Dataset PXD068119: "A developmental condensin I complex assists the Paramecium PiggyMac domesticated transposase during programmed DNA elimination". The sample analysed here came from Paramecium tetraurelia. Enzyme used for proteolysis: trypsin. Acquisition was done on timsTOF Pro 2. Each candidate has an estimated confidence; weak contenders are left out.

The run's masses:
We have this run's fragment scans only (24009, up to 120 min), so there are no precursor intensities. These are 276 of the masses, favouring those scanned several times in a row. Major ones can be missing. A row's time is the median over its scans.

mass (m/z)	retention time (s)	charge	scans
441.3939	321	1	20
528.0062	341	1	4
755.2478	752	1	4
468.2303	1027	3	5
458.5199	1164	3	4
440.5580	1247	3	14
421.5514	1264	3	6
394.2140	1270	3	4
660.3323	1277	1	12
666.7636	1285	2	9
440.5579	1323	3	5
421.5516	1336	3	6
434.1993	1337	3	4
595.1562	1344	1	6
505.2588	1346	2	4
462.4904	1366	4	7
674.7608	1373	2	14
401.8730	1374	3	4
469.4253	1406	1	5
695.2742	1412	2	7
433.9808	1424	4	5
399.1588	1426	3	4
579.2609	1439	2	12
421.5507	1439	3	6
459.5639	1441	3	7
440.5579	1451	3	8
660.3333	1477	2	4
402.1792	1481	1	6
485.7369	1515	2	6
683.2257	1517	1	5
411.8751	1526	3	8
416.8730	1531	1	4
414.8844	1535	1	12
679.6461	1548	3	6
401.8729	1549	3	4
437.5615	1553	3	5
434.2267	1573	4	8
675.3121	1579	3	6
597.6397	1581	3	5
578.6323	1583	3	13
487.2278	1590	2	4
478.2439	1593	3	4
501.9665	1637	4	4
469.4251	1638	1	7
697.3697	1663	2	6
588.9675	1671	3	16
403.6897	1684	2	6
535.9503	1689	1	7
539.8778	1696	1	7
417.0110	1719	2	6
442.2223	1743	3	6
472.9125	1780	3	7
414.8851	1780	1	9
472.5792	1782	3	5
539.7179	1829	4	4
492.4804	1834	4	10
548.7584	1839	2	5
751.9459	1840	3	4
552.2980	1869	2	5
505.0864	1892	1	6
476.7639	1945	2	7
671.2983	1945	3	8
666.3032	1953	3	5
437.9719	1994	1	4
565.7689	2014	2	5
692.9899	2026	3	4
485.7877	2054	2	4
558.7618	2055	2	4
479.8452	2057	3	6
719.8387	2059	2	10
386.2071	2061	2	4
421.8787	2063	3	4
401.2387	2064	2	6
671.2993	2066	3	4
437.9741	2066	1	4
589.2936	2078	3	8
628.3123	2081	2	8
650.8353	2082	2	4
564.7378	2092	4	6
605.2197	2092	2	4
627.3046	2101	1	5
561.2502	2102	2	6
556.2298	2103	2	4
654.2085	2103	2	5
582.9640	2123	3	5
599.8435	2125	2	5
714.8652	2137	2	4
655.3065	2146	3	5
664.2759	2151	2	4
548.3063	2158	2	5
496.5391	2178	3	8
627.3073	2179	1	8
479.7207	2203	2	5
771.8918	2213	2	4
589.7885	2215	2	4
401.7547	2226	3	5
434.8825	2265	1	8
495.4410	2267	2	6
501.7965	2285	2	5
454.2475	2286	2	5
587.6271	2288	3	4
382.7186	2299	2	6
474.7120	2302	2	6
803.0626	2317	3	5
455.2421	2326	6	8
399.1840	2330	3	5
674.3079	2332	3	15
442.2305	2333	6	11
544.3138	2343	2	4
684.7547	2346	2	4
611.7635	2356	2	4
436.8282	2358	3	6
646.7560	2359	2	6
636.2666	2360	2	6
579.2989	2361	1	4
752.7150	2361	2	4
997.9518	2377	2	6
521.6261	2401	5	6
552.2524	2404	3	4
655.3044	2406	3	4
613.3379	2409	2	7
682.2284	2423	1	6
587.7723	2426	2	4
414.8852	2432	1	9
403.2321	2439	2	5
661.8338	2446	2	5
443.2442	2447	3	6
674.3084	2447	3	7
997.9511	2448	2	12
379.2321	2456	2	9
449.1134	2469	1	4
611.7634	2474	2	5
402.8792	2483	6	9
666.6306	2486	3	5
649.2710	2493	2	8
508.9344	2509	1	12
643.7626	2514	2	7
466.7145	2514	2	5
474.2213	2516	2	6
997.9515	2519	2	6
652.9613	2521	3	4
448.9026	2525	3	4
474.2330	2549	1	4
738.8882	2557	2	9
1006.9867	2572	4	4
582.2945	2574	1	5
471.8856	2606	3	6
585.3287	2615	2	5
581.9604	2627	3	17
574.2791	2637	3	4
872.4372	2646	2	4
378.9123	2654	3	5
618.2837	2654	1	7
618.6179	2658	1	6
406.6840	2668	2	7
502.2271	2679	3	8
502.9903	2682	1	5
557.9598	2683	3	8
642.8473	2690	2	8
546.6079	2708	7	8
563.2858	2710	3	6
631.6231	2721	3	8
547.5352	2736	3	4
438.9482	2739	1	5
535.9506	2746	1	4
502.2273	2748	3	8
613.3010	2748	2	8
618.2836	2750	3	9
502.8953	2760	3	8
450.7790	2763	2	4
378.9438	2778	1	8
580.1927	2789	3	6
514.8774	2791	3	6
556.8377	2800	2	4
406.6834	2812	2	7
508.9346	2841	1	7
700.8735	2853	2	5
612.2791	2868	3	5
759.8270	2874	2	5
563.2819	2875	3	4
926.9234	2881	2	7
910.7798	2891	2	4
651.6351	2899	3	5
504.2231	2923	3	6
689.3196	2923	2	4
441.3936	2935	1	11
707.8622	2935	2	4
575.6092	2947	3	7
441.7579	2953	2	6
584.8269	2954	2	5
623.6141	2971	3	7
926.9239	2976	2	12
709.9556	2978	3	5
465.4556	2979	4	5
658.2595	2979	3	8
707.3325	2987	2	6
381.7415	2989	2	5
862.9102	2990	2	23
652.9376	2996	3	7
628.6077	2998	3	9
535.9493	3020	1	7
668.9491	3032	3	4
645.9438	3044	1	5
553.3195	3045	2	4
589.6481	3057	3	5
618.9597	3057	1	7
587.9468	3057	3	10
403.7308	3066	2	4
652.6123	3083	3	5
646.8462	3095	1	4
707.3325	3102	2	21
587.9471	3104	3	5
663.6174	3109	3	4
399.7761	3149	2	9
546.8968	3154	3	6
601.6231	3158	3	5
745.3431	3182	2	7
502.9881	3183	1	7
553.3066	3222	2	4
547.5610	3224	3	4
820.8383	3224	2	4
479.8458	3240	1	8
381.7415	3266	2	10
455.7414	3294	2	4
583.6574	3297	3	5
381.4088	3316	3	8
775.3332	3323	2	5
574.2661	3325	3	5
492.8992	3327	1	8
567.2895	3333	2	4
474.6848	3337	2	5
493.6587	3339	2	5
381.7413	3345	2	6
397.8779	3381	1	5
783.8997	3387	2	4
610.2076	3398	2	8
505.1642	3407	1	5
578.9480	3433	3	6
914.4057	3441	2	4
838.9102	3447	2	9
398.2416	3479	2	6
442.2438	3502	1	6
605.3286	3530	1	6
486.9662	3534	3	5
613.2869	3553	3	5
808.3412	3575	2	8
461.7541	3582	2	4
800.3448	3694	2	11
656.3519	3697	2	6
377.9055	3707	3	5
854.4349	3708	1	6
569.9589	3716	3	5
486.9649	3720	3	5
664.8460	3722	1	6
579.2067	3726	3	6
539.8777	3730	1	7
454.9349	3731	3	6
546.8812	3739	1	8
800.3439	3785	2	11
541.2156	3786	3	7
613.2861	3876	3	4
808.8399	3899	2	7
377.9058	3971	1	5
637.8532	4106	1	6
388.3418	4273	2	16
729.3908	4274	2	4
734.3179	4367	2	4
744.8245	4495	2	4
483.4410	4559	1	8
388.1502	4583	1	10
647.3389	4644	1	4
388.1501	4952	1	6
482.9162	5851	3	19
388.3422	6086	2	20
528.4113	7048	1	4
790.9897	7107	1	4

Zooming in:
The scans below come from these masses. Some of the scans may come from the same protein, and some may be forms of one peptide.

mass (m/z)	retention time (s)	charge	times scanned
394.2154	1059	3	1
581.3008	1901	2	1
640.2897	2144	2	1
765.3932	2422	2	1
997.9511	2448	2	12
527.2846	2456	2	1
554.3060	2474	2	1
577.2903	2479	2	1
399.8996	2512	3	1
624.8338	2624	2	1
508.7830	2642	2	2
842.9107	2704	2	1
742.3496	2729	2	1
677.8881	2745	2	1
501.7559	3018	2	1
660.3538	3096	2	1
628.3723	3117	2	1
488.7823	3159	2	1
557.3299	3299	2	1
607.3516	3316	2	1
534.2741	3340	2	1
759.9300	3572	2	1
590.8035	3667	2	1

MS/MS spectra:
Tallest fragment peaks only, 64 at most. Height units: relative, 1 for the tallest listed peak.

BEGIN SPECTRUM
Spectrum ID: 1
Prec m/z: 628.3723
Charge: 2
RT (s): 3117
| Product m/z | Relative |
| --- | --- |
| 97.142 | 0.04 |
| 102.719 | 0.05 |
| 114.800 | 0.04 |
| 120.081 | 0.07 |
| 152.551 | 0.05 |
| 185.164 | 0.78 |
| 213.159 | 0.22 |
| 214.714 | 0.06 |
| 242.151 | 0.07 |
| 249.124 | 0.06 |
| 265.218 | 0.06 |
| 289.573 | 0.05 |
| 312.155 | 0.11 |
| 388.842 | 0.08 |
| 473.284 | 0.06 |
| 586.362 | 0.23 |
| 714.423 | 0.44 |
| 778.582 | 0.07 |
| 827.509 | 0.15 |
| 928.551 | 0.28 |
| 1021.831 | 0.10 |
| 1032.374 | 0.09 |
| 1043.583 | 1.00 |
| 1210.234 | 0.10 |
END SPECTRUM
Explained peaks: 185.164 is a2, 213.159 is b2, 242.151 is internal-LQ, 473.284 is y4, 586.362 is y5, 714.423 is y6, 827.509 is y7, 928.551 is y8, 1043.583 is y9
Best hit: VIDTLQLQAVR (99%)
From: a variant or close relative of Succinate--CoA ligase [ADP-forming] subunit beta, mitochondrial (GSPATT00027937001, A0BED7)

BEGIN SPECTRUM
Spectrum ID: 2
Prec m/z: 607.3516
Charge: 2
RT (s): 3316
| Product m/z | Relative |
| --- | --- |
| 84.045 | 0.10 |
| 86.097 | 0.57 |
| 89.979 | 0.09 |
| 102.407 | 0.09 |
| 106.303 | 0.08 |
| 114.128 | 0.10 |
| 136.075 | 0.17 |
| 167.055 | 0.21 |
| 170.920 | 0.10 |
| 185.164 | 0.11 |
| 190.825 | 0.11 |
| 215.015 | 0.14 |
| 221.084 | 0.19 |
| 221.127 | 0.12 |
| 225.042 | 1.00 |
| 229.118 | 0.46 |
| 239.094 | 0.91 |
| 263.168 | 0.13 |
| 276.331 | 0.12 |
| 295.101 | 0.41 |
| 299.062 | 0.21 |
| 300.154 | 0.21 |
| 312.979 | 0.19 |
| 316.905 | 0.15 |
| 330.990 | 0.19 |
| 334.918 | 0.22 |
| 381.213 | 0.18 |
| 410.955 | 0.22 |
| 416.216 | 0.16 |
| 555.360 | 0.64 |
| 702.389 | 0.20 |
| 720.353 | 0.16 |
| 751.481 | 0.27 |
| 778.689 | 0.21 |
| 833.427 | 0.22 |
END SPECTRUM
Explained peaks: 86.097 is immonium L/I, 229.118 is b2, 300.154 is b3, 381.213 is b4-18, 555.360 is y5, 702.389 is y6, 751.481 is y7-64
Best hit: IDAVLM[Oxidation]PVIAR (65%)
From: PtDNAH9b protein (PtDNAH9b, A0A383SAY1), if the peptide is right

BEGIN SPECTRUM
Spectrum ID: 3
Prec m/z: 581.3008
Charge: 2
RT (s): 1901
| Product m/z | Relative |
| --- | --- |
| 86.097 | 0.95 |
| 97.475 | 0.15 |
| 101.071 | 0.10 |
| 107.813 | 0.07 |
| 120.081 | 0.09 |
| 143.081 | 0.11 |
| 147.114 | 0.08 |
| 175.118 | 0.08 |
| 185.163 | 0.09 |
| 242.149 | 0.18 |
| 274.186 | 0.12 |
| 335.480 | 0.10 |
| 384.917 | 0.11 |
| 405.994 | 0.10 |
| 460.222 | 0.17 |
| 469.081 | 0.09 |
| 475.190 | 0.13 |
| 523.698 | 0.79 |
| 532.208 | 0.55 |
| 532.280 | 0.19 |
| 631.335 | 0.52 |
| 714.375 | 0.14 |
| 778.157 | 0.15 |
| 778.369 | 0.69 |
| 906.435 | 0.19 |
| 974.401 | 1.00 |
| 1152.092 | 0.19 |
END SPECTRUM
Explained peaks: 86.097 is immonium L/I, 101.071 is immonium Q, 143.081 is b2, 175.118 is y1, 274.186 is y2, 460.222 is internal-ALQM[Oxidation], 532.280 is y4, 631.335 is y5, 714.375 is y6-64, 778.369 is y6, 906.435 is y7
Best hit: AALQM[Oxidation]VEEVR (99%)
From: H(+)-exporting diphosphatase (GSPATT00027681001, A0BDN4)

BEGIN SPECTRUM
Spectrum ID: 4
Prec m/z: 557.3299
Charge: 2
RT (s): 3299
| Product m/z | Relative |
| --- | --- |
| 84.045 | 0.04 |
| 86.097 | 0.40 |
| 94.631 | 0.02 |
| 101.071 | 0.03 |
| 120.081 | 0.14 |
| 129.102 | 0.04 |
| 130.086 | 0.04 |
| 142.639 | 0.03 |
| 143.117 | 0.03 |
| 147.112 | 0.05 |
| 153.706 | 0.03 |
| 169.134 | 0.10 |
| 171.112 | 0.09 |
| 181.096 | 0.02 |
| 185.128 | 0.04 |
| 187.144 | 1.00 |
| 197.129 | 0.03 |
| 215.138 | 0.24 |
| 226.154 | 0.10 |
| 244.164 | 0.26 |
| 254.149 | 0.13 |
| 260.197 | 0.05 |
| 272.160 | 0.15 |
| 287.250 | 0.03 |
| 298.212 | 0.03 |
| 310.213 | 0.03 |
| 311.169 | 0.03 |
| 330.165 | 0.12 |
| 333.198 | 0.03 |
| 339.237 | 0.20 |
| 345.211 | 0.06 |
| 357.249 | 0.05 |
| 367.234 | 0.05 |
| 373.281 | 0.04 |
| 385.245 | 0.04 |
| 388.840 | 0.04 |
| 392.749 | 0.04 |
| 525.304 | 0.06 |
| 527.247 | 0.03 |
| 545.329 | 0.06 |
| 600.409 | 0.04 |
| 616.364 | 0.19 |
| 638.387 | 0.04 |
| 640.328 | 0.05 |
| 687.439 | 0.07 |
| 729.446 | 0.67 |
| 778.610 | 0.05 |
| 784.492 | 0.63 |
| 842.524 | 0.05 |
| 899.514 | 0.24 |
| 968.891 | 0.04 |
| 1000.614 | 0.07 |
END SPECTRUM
Explained peaks: 86.097 is immonium L/I, 129.102 is y1-18, 130.086 is y1-17, 143.117 is internal-GL-28, 147.112 is y1, 171.112 is internal-GL, 187.144 is a2, 197.129 is b2-18, 215.138 is b2, 260.197 is y2, 330.165 is b3, 373.281 is y3, 392.749 is y8^2, 525.304 is internal-PSGGLI, 600.409 is y6, 687.439 is y7, 784.492 is y8, 899.514 is y9
Best hit: TLDPSGGLILK (99%)
From: Succinate--CoA ligase [ADP-forming] subunit beta, mitochondrial (GSPATT00027937001, A0BED7)

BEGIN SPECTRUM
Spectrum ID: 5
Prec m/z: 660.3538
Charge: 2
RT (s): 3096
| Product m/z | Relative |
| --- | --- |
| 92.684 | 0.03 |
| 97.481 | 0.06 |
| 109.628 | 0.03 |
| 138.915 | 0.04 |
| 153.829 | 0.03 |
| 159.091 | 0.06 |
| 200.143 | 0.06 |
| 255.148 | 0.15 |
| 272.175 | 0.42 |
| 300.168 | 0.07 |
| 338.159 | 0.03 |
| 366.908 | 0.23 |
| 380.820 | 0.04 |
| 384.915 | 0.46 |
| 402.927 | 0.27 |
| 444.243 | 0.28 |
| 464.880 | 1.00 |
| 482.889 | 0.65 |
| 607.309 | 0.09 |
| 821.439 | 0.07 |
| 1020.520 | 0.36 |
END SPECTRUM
Explained peaks: 159.091 is immonium W, 272.175 is a2, 300.168 is b2, 444.243 is y4, 607.309 is y5, 821.439 is y7, 1020.520 is y9
Best hit: WIAQTIYPAEK (90%)
From: Transmembrane protein (GSPATT00023776001, A0E6Y1)

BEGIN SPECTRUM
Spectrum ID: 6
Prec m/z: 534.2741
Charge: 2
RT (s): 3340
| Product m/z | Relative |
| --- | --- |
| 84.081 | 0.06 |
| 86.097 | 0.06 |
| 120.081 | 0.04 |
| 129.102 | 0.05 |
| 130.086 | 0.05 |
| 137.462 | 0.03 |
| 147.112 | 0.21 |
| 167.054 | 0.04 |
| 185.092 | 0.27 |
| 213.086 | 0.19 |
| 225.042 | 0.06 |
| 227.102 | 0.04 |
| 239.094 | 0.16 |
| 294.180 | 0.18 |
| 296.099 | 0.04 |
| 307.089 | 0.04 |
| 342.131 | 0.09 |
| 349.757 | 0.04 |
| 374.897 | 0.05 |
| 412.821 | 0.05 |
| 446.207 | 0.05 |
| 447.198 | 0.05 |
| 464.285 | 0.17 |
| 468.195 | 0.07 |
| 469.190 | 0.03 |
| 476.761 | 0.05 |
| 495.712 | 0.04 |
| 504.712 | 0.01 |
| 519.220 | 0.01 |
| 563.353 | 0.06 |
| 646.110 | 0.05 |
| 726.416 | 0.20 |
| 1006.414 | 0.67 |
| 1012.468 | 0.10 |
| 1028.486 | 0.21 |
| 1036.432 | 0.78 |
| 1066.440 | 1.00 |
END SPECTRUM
Explained peaks: 84.081 is immonium K-17, 120.081 is immonium F, 129.102 is y1-18, 130.086 is y1-17, 147.112 is y1, 185.092 is a2, 213.086 is b2, 294.180 is y2, 342.131 is b3, 464.285 is y4, 476.761 is y8^2, 563.353 is y5, 726.416 is y6
Best hit: DPEYVAVFK (99%)
From: Cytochrome c domain-containing protein (GSPATT00006667001, A0C994)

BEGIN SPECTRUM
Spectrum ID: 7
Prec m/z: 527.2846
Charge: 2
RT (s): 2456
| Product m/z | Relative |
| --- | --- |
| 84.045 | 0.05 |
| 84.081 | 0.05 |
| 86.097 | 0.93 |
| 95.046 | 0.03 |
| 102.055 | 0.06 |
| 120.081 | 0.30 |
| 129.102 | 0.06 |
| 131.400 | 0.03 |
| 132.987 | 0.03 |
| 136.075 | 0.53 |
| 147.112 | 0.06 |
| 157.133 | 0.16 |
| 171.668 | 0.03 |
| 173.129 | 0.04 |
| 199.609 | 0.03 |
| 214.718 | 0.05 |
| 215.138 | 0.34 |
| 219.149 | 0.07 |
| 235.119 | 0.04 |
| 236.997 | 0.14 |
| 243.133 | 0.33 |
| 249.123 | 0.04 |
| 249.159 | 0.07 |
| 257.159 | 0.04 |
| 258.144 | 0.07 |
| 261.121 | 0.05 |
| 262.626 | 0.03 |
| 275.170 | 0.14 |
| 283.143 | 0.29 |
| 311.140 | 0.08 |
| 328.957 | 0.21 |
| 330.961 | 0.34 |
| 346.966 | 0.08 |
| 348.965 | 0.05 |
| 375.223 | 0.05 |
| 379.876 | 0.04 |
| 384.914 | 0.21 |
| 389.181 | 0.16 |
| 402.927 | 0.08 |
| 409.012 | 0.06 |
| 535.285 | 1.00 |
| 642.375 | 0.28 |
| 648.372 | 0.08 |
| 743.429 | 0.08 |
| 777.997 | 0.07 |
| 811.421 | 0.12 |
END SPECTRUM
Explained peaks: 84.045 is immonium E-18, 84.081 is immonium K-17, 86.097 is immonium L/I, 102.055 is immonium E, 129.102 is y1-18, 136.075 is immonium Y, 147.112 is y1, 215.138 is a2, 243.133 is b2, 257.159 is y2-18, 258.144 is y2-17, 261.121 is internal-PY, 275.170 is y2, 389.181 is internal-PYQ, 535.285 is y4, 648.372 is y5
Best hit: IEYIPYQK (95%)
From: Uncharacterized protein (GSPATT00023977001, A0E7I2)

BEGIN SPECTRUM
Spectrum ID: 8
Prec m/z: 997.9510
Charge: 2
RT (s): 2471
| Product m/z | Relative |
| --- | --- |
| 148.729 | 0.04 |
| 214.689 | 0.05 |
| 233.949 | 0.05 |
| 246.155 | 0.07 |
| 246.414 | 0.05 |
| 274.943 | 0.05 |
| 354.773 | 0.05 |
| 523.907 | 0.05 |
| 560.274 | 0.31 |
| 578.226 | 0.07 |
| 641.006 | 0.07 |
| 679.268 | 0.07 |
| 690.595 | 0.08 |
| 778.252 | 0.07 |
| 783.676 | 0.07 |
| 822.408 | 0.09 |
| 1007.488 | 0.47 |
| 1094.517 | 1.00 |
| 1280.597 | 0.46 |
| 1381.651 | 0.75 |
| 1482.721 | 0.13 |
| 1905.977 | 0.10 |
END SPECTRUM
Explained peaks: none made
Best hit: no reliable match

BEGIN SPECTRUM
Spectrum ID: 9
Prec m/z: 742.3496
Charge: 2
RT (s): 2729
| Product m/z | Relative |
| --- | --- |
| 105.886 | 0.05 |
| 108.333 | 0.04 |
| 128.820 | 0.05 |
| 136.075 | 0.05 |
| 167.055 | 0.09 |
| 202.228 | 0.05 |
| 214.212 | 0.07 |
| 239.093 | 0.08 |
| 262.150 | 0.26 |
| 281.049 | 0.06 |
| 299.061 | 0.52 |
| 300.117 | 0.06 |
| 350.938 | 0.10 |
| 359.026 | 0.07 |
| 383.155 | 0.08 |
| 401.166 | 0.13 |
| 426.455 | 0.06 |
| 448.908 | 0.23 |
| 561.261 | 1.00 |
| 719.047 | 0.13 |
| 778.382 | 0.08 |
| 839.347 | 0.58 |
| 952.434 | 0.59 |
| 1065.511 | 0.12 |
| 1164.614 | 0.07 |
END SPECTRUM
Explained peaks: 136.075 is immonium Y, 262.150 is y2, 300.117 is b3-18, 401.166 is b4-18, 561.261 is y5, 839.347 is y7, 952.434 is y8, 1065.511 is y9
Best hit: ESTTLIYDPSDSR (90%)
From: PtDNAH9b protein (PtDNAH9b, A0A383SAY1)

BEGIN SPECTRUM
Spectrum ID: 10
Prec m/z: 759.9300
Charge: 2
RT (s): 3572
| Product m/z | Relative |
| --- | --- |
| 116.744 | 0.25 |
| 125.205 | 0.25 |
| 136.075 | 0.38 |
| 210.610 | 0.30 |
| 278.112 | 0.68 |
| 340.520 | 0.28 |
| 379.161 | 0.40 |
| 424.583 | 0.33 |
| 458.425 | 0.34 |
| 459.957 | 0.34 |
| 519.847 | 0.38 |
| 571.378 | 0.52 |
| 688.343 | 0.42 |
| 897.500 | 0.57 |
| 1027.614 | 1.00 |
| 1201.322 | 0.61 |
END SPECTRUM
Explained peaks: 136.075 is immonium Y, 278.112 is b2, 379.161 is b3, 571.378 is y5, 897.500 is y8-17, 1027.614 is y9
Best hit: YNTLLQQSPLLTK (90%)
From: Uncharacterized protein (GSPATT00021509001, A0DXW8)

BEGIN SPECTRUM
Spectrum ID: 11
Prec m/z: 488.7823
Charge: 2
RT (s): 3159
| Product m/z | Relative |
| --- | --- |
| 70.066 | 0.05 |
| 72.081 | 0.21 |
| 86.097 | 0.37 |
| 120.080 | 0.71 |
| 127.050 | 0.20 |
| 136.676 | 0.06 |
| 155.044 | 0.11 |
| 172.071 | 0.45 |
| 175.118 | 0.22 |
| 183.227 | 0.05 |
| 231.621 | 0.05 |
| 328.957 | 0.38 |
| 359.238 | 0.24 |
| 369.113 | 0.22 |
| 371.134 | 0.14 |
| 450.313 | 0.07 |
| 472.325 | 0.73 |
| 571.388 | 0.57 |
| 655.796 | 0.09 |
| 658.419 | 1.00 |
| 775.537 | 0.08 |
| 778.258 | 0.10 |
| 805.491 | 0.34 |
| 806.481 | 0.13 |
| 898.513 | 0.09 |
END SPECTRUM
Explained peaks: 72.081 is immonium V, 86.097 is immonium L/I, 120.080 is immonium F, 155.044 is b2-17, 172.071 is b2, 175.118 is y1, 359.238 is y3, 472.325 is y4, 571.388 is y5, 658.419 is y6, 805.491 is y7
Best hit: GNFSVIALR (99%)
From: Uncharacterized mitochondrial protein ORF15 (P15616)

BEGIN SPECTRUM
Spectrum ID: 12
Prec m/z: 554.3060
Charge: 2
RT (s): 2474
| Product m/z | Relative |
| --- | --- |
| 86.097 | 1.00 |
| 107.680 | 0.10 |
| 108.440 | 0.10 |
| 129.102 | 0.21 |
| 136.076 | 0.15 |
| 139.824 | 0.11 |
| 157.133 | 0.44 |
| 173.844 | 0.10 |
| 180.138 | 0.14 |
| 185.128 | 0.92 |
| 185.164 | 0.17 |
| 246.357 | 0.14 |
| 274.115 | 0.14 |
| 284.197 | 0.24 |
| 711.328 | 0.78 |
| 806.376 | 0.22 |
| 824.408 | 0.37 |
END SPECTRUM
Explained peaks: 86.097 is immonium L/I, 129.102 is y1-18, 136.076 is immonium Y, 157.133 is a2, 185.128 is b2, 284.197 is b3, 711.328 is y6, 824.408 is y7
Best hit: LAVLTADYNK (90%)
From: PtDNAH9b protein (PtDNAH9b, A0A383SAY1)

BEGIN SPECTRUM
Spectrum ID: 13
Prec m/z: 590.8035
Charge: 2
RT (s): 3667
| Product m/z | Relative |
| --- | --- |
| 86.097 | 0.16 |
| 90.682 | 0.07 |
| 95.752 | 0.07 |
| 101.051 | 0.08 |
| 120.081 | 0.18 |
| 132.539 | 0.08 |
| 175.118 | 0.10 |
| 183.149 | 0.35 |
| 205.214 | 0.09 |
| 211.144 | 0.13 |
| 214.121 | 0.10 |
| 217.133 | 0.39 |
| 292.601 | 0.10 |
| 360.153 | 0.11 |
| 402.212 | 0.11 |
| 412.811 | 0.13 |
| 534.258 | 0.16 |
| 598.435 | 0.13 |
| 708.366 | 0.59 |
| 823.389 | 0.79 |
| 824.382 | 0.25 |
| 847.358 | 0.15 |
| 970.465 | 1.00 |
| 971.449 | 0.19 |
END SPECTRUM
Explained peaks: 86.097 is immonium L/I, 120.081 is immonium F, 175.118 is y1, 183.149 is a2, 211.144 is b2, 360.153 is internal-PFD, 402.212 is y3-17, 534.258 is y9^2, 708.366 is y6, 823.389 is y7, 970.465 is y8
Best hit: LPFDTSTPFR (99%)
From: Uncharacterized protein (GSPATT00021509001, A0DXW8)

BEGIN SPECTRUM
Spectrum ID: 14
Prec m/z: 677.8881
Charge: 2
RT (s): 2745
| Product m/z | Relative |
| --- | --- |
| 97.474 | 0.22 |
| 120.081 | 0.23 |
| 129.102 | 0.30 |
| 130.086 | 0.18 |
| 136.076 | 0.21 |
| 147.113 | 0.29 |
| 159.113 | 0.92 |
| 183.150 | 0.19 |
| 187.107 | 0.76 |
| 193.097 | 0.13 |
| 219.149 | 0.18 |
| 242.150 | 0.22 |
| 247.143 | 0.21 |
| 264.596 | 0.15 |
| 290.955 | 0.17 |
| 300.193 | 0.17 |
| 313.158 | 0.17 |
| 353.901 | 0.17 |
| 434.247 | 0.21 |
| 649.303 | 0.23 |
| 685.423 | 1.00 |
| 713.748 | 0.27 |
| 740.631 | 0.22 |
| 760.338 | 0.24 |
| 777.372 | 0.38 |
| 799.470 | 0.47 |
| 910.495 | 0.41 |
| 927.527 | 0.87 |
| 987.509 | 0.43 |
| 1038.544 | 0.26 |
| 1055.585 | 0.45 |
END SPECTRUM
Explained peaks: 129.102 is y1-18, 130.086 is y1-17, 147.113 is y1, 159.113 is a2, 187.107 is b2, 242.150 is internal-IQ, 300.193 is b3, 685.423 is y6, 799.470 is y7, 910.495 is y8-17, 927.527 is y8, 1038.544 is y9-17, 1055.585 is y9
Best hit: SVIQQNPQSLLK (99%)
From: RAP domain-containing protein (GSPATT00016759001, A0DH56)

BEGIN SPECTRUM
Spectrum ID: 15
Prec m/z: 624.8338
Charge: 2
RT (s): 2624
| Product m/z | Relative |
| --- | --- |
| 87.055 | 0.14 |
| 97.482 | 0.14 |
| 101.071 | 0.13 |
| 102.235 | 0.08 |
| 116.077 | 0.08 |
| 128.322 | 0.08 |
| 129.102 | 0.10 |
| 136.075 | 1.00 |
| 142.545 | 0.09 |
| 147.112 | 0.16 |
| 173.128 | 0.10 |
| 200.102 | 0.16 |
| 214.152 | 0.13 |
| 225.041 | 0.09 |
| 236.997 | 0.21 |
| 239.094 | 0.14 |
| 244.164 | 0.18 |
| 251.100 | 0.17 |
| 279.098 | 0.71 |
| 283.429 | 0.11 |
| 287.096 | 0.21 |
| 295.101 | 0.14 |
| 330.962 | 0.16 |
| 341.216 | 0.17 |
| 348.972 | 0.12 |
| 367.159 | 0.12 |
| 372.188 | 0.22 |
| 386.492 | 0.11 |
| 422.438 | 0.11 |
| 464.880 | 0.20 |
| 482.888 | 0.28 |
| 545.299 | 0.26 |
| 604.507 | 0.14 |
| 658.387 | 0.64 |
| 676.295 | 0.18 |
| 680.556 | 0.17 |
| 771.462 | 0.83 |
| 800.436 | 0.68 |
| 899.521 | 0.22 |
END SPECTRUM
Explained peaks: 87.055 is immonium N, 101.071 is immonium Q, 129.102 is y1-18, 136.075 is immonium Y, 147.112 is y1, 200.102 is internal-AQ, 251.100 is a2, 279.098 is b2, 341.216 is internal-ILN, 545.299 is y5, 658.387 is y6, 771.462 is y7, 899.521 is y8
Best hit: YDAQILNNAVK (95%)
From: RAP domain-containing protein (GSPATT00016759001, A0DH56)

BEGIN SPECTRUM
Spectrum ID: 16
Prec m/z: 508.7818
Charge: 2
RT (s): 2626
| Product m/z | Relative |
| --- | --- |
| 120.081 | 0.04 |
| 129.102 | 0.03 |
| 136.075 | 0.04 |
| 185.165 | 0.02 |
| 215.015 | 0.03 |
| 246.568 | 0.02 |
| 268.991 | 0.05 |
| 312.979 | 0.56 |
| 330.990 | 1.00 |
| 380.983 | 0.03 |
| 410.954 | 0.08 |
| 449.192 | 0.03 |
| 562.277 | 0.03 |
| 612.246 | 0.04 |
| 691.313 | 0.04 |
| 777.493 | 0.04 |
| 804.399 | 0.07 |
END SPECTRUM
Explained peaks: 185.165 is a2, 449.192 is y3, 562.277 is y4, 691.313 is y5, 804.399 is y6
Best hit: VLIELC[Carbamidomethyl]NR (90%)
From: RAP domain-containing protein (GSPATT00015433001, A0DBY9)

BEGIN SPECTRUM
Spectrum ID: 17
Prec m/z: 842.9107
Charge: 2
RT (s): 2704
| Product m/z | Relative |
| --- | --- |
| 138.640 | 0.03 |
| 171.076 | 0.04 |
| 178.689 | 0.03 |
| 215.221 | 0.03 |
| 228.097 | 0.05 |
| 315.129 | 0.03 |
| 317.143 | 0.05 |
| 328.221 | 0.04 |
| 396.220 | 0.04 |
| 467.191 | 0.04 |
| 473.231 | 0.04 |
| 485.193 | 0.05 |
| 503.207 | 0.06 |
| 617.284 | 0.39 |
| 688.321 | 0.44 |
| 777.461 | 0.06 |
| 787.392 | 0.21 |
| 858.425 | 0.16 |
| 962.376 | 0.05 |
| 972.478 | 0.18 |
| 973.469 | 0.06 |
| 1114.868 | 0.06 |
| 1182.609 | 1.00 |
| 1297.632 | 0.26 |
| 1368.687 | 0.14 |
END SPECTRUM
Explained peaks: 171.076 is b2-18, 228.097 is b3-18, 315.129 is internal-GAAD, 317.143 is b4, 396.220 is internal-PLNA, 485.193 is b6-18, 503.207 is b6, 617.284 is y5, 688.321 is y6, 787.392 is y7, 858.425 is y8, 972.478 is y9, 1182.609 is y11, 1297.632 is y12, 1368.687 is y13
Best hit: TSGAADPLNAVAPESER (99%)
From: H-type lectin domain-containing protein (GSPATT00016674001, A0DFP4)

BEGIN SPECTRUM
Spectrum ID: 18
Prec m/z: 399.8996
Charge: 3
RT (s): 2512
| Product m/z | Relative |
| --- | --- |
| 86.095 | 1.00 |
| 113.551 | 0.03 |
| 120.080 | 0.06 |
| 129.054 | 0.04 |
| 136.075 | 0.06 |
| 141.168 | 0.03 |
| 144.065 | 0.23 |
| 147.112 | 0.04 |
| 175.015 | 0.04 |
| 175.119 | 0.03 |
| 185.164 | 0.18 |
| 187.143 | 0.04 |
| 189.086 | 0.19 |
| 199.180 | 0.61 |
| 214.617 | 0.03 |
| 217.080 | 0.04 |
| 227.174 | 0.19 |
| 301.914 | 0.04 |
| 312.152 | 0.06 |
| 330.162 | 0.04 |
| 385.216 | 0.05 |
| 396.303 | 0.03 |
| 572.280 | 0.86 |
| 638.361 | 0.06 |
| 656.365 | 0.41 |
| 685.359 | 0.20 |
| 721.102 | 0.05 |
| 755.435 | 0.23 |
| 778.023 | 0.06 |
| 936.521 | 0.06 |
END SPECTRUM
Explained peaks: 86.095 is immonium L/I, 147.112 is y1, 189.086 is a2, 199.180 is internal-LL-28, 217.080 is b2, 227.174 is internal-LL, 312.152 is b3-18, 330.162 is b3, 385.216 is y3, 638.361 is y6-18, 656.365 is y6, 755.435 is y7
Best hit: DTLLVGTITHK (95%)
From: H-type lectin domain-containing protein (GSPATT00016674001, A0DFP4)

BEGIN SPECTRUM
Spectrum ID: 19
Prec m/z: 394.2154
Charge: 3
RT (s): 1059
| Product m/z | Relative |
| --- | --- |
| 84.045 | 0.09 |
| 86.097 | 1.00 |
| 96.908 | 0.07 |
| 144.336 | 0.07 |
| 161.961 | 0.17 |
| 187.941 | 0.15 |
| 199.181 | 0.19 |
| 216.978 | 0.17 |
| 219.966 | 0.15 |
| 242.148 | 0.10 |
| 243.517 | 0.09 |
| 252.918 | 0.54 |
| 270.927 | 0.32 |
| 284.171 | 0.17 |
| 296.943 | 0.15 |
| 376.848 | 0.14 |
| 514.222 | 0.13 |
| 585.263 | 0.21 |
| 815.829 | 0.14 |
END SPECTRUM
Explained peaks: 84.045 is immonium Q-17, 86.097 is immonium L/I, 199.181 is a2, 242.148 is internal-IQ, 284.171 is y2, 514.222 is y4, 585.263 is y5
Best hit: IIQQIADDHK (45%); or LIQQIADDHK (45%)
These differ only by I and L, which have the same mass.
From: Peptidase M24 domain-containing protein (GSPATT00004441001, A0BCT0)

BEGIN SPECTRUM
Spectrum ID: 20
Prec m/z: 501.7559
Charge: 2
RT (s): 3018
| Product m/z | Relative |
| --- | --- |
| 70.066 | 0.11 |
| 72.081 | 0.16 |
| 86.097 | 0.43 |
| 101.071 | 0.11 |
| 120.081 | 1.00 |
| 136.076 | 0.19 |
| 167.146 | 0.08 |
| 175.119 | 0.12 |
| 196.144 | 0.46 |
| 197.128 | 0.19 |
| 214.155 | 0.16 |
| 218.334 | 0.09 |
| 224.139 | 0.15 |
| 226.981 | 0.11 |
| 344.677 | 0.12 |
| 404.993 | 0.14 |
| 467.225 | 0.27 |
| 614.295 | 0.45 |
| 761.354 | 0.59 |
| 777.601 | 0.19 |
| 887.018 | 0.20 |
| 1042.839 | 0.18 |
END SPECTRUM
Explained peaks: 86.097 is immonium L/I, 101.071 is a1, 120.081 is immonium F, 136.076 is immonium Y, 175.119 is y1, 214.155 is a2, 224.139 is b2-18, 467.225 is y3, 614.295 is y4, 761.354 is y5
Best hit: QIFFYER (95%)
From: Mitochondrial carrier protein (GSPATT00018926001, A0DNW3)

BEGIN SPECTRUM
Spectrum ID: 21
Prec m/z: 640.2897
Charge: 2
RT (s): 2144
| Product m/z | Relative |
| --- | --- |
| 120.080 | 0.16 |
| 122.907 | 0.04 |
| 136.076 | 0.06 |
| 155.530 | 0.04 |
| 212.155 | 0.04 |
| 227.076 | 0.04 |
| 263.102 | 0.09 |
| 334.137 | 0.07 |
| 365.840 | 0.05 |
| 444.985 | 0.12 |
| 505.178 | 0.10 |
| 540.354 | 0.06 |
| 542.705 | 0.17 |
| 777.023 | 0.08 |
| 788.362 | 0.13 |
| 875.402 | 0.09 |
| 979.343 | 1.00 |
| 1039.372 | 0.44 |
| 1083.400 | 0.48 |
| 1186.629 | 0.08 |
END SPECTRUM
Explained peaks: 120.080 is immonium F, 263.102 is b2, 334.137 is b3, 788.362 is y6, 875.402 is y7
Best hit: FDAASPC[Carbamidomethyl]ELNR (90%)
From: TOG domain-containing protein (GSPATT00017081001, A0DI43)

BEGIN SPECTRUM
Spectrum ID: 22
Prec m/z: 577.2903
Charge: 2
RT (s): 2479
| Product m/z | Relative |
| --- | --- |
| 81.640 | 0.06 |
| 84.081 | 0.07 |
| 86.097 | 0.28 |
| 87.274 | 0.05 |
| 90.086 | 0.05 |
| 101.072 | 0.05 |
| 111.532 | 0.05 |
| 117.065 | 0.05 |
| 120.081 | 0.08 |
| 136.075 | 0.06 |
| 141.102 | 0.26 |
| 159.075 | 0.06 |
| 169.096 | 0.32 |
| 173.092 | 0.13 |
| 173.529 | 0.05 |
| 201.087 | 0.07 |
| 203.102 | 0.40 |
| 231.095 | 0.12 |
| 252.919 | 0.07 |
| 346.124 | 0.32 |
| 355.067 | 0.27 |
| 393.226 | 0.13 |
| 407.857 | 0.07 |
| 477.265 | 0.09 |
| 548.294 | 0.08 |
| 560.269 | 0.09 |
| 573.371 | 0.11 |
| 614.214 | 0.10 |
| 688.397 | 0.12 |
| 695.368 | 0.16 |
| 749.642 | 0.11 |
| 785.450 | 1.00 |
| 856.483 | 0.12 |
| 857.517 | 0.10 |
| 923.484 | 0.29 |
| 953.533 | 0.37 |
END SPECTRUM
Explained peaks: 84.081 is immonium K-17, 86.097 is immonium L/I, 120.081 is immonium F, 203.102 is a2, 231.095 is b2, 346.124 is b3, 477.265 is y5, 548.294 is y6, 695.368 is y7, 923.484 is y9
Best hit: TEDLFASSGVK (99%)
From: Arp2/3 complex 34 kDa subunit (GSPATT00036949001, A0CBJ9)

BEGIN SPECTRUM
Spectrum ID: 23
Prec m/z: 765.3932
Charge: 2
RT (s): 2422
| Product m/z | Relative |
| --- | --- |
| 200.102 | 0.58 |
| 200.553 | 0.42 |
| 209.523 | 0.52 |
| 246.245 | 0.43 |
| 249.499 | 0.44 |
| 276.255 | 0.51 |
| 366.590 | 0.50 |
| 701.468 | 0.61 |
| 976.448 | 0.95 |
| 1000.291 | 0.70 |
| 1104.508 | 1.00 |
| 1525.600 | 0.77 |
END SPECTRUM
Explained peaks: 200.102 is b2, 976.448 is y8, 1104.508 is y9
Best hit: QALIQLNEQSEEK (70%)
From: RAP domain-containing protein (GSPATT00016759001, A0DH56), if the peptide is right

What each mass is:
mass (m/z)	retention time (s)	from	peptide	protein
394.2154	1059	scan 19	IIQQIADDHK (I or L uncertain)	Peptidase M24 domain-containing protein (A0BCT0)
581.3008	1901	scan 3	AALQM[Oxidation]VEEVR	H(+)-exporting diphosphatase (A0BDN4)
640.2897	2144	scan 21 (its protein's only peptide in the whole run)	FDAASPC[Carbamidomethyl]ELNR	TOG domain-containing protein (A0DI43) (rests on one peptide)
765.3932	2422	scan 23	QALIQLNEQSEEK (uncertain)	RAP domain-containing protein (A0DH56), if the peptide is right
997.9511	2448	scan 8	no label	-
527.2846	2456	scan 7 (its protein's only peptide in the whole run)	IEYIPYQK	Uncharacterized protein (A0E7I2) (rests on one peptide)
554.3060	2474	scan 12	LAVLTADYNK	PtDNAH9b
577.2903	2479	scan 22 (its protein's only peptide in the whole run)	TEDLFASSGVK	Arp2/3 complex 34 kDa subunit (A0CBJ9) (rests on one peptide)
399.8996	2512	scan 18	DTLLVGTITHK	H-type lectin domain-containing protein (A0DFP4)
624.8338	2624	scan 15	YDAQILNNAVK	RAP domain-containing protein (A0DH56)
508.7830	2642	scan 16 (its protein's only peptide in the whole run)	VLIELC[Carbamidomethyl]NR	RAP domain-containing protein (A0DBY9) (rests on one peptide)
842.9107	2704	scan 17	TSGAADPLNAVAPESER	H-type lectin domain-containing protein (A0DFP4)
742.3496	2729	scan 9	ESTTLIYDPSDSR	PtDNAH9b
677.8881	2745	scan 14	SVIQQNPQSLLK	RAP domain-containing protein (A0DH56)
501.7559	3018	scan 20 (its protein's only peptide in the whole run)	QIFFYER	Mitochondrial carrier protein (A0DNW3) (rests on one peptide)
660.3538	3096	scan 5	WIAQTIYPAEK	Transmembrane protein (A0E6Y1)
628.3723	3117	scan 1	VIDTLQLQAVR	a variant or close relative of Succinate--CoA ligase [ADP-forming] subunit beta, mitochondrial (A0BED7)
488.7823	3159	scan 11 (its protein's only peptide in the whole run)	GNFSVIALR	Uncharacterized mitochondrial protein ORF15 (P15616) (rests on one peptide)
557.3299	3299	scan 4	TLDPSGGLILK	Succinate--CoA ligase [ADP-forming] subunit beta, mitochondrial (A0BED7)
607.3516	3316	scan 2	IDAVLM[Oxidation]PVIAR (uncertain)	PtDNAH9b, if the peptide is right
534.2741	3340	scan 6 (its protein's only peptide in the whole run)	DPEYVAVFK	Cytochrome c domain-containing protein (A0C994) (rests on one peptide)
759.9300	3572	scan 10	YNTLLQQSPLLTK	Uncharacterized protein (A0DXW8)
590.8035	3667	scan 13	LPFDTSTPFR	Uncharacterized protein (A0DXW8)

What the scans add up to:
- Scans 1 and 4: 2 peptides of Succinate--CoA ligase [ADP-forming] subunit beta, mitochondrial (GSPATT00027937001, A0BED7) or of its close relatives.
- Scans 9 and 12: 2 peptides of PtDNAH9b protein (PtDNAH9b, A0A383SAY1). These scans cover residues 320-332 and 2889-2898 of its 4183 residues. Scan 2 may belong here too.
- Scans 10 and 13: 2 peptides of Uncharacterized protein (GSPATT00021509001, A0DXW8). These scans cover residues 7-19 and 86-95 of its 187 residues.
- Scans 14 and 15: 2 peptides of RAP domain-containing protein (GSPATT00016759001, A0DH56). These scans cover residues 183-193 and 420-431 of its 1083 residues. Scan 23 may belong here too.
- Scans 17 and 18: 2 peptides of H-type lectin domain-containing protein (GSPATT00016674001, A0DFP4). These scans cover residues 216-243 of its 415 residues.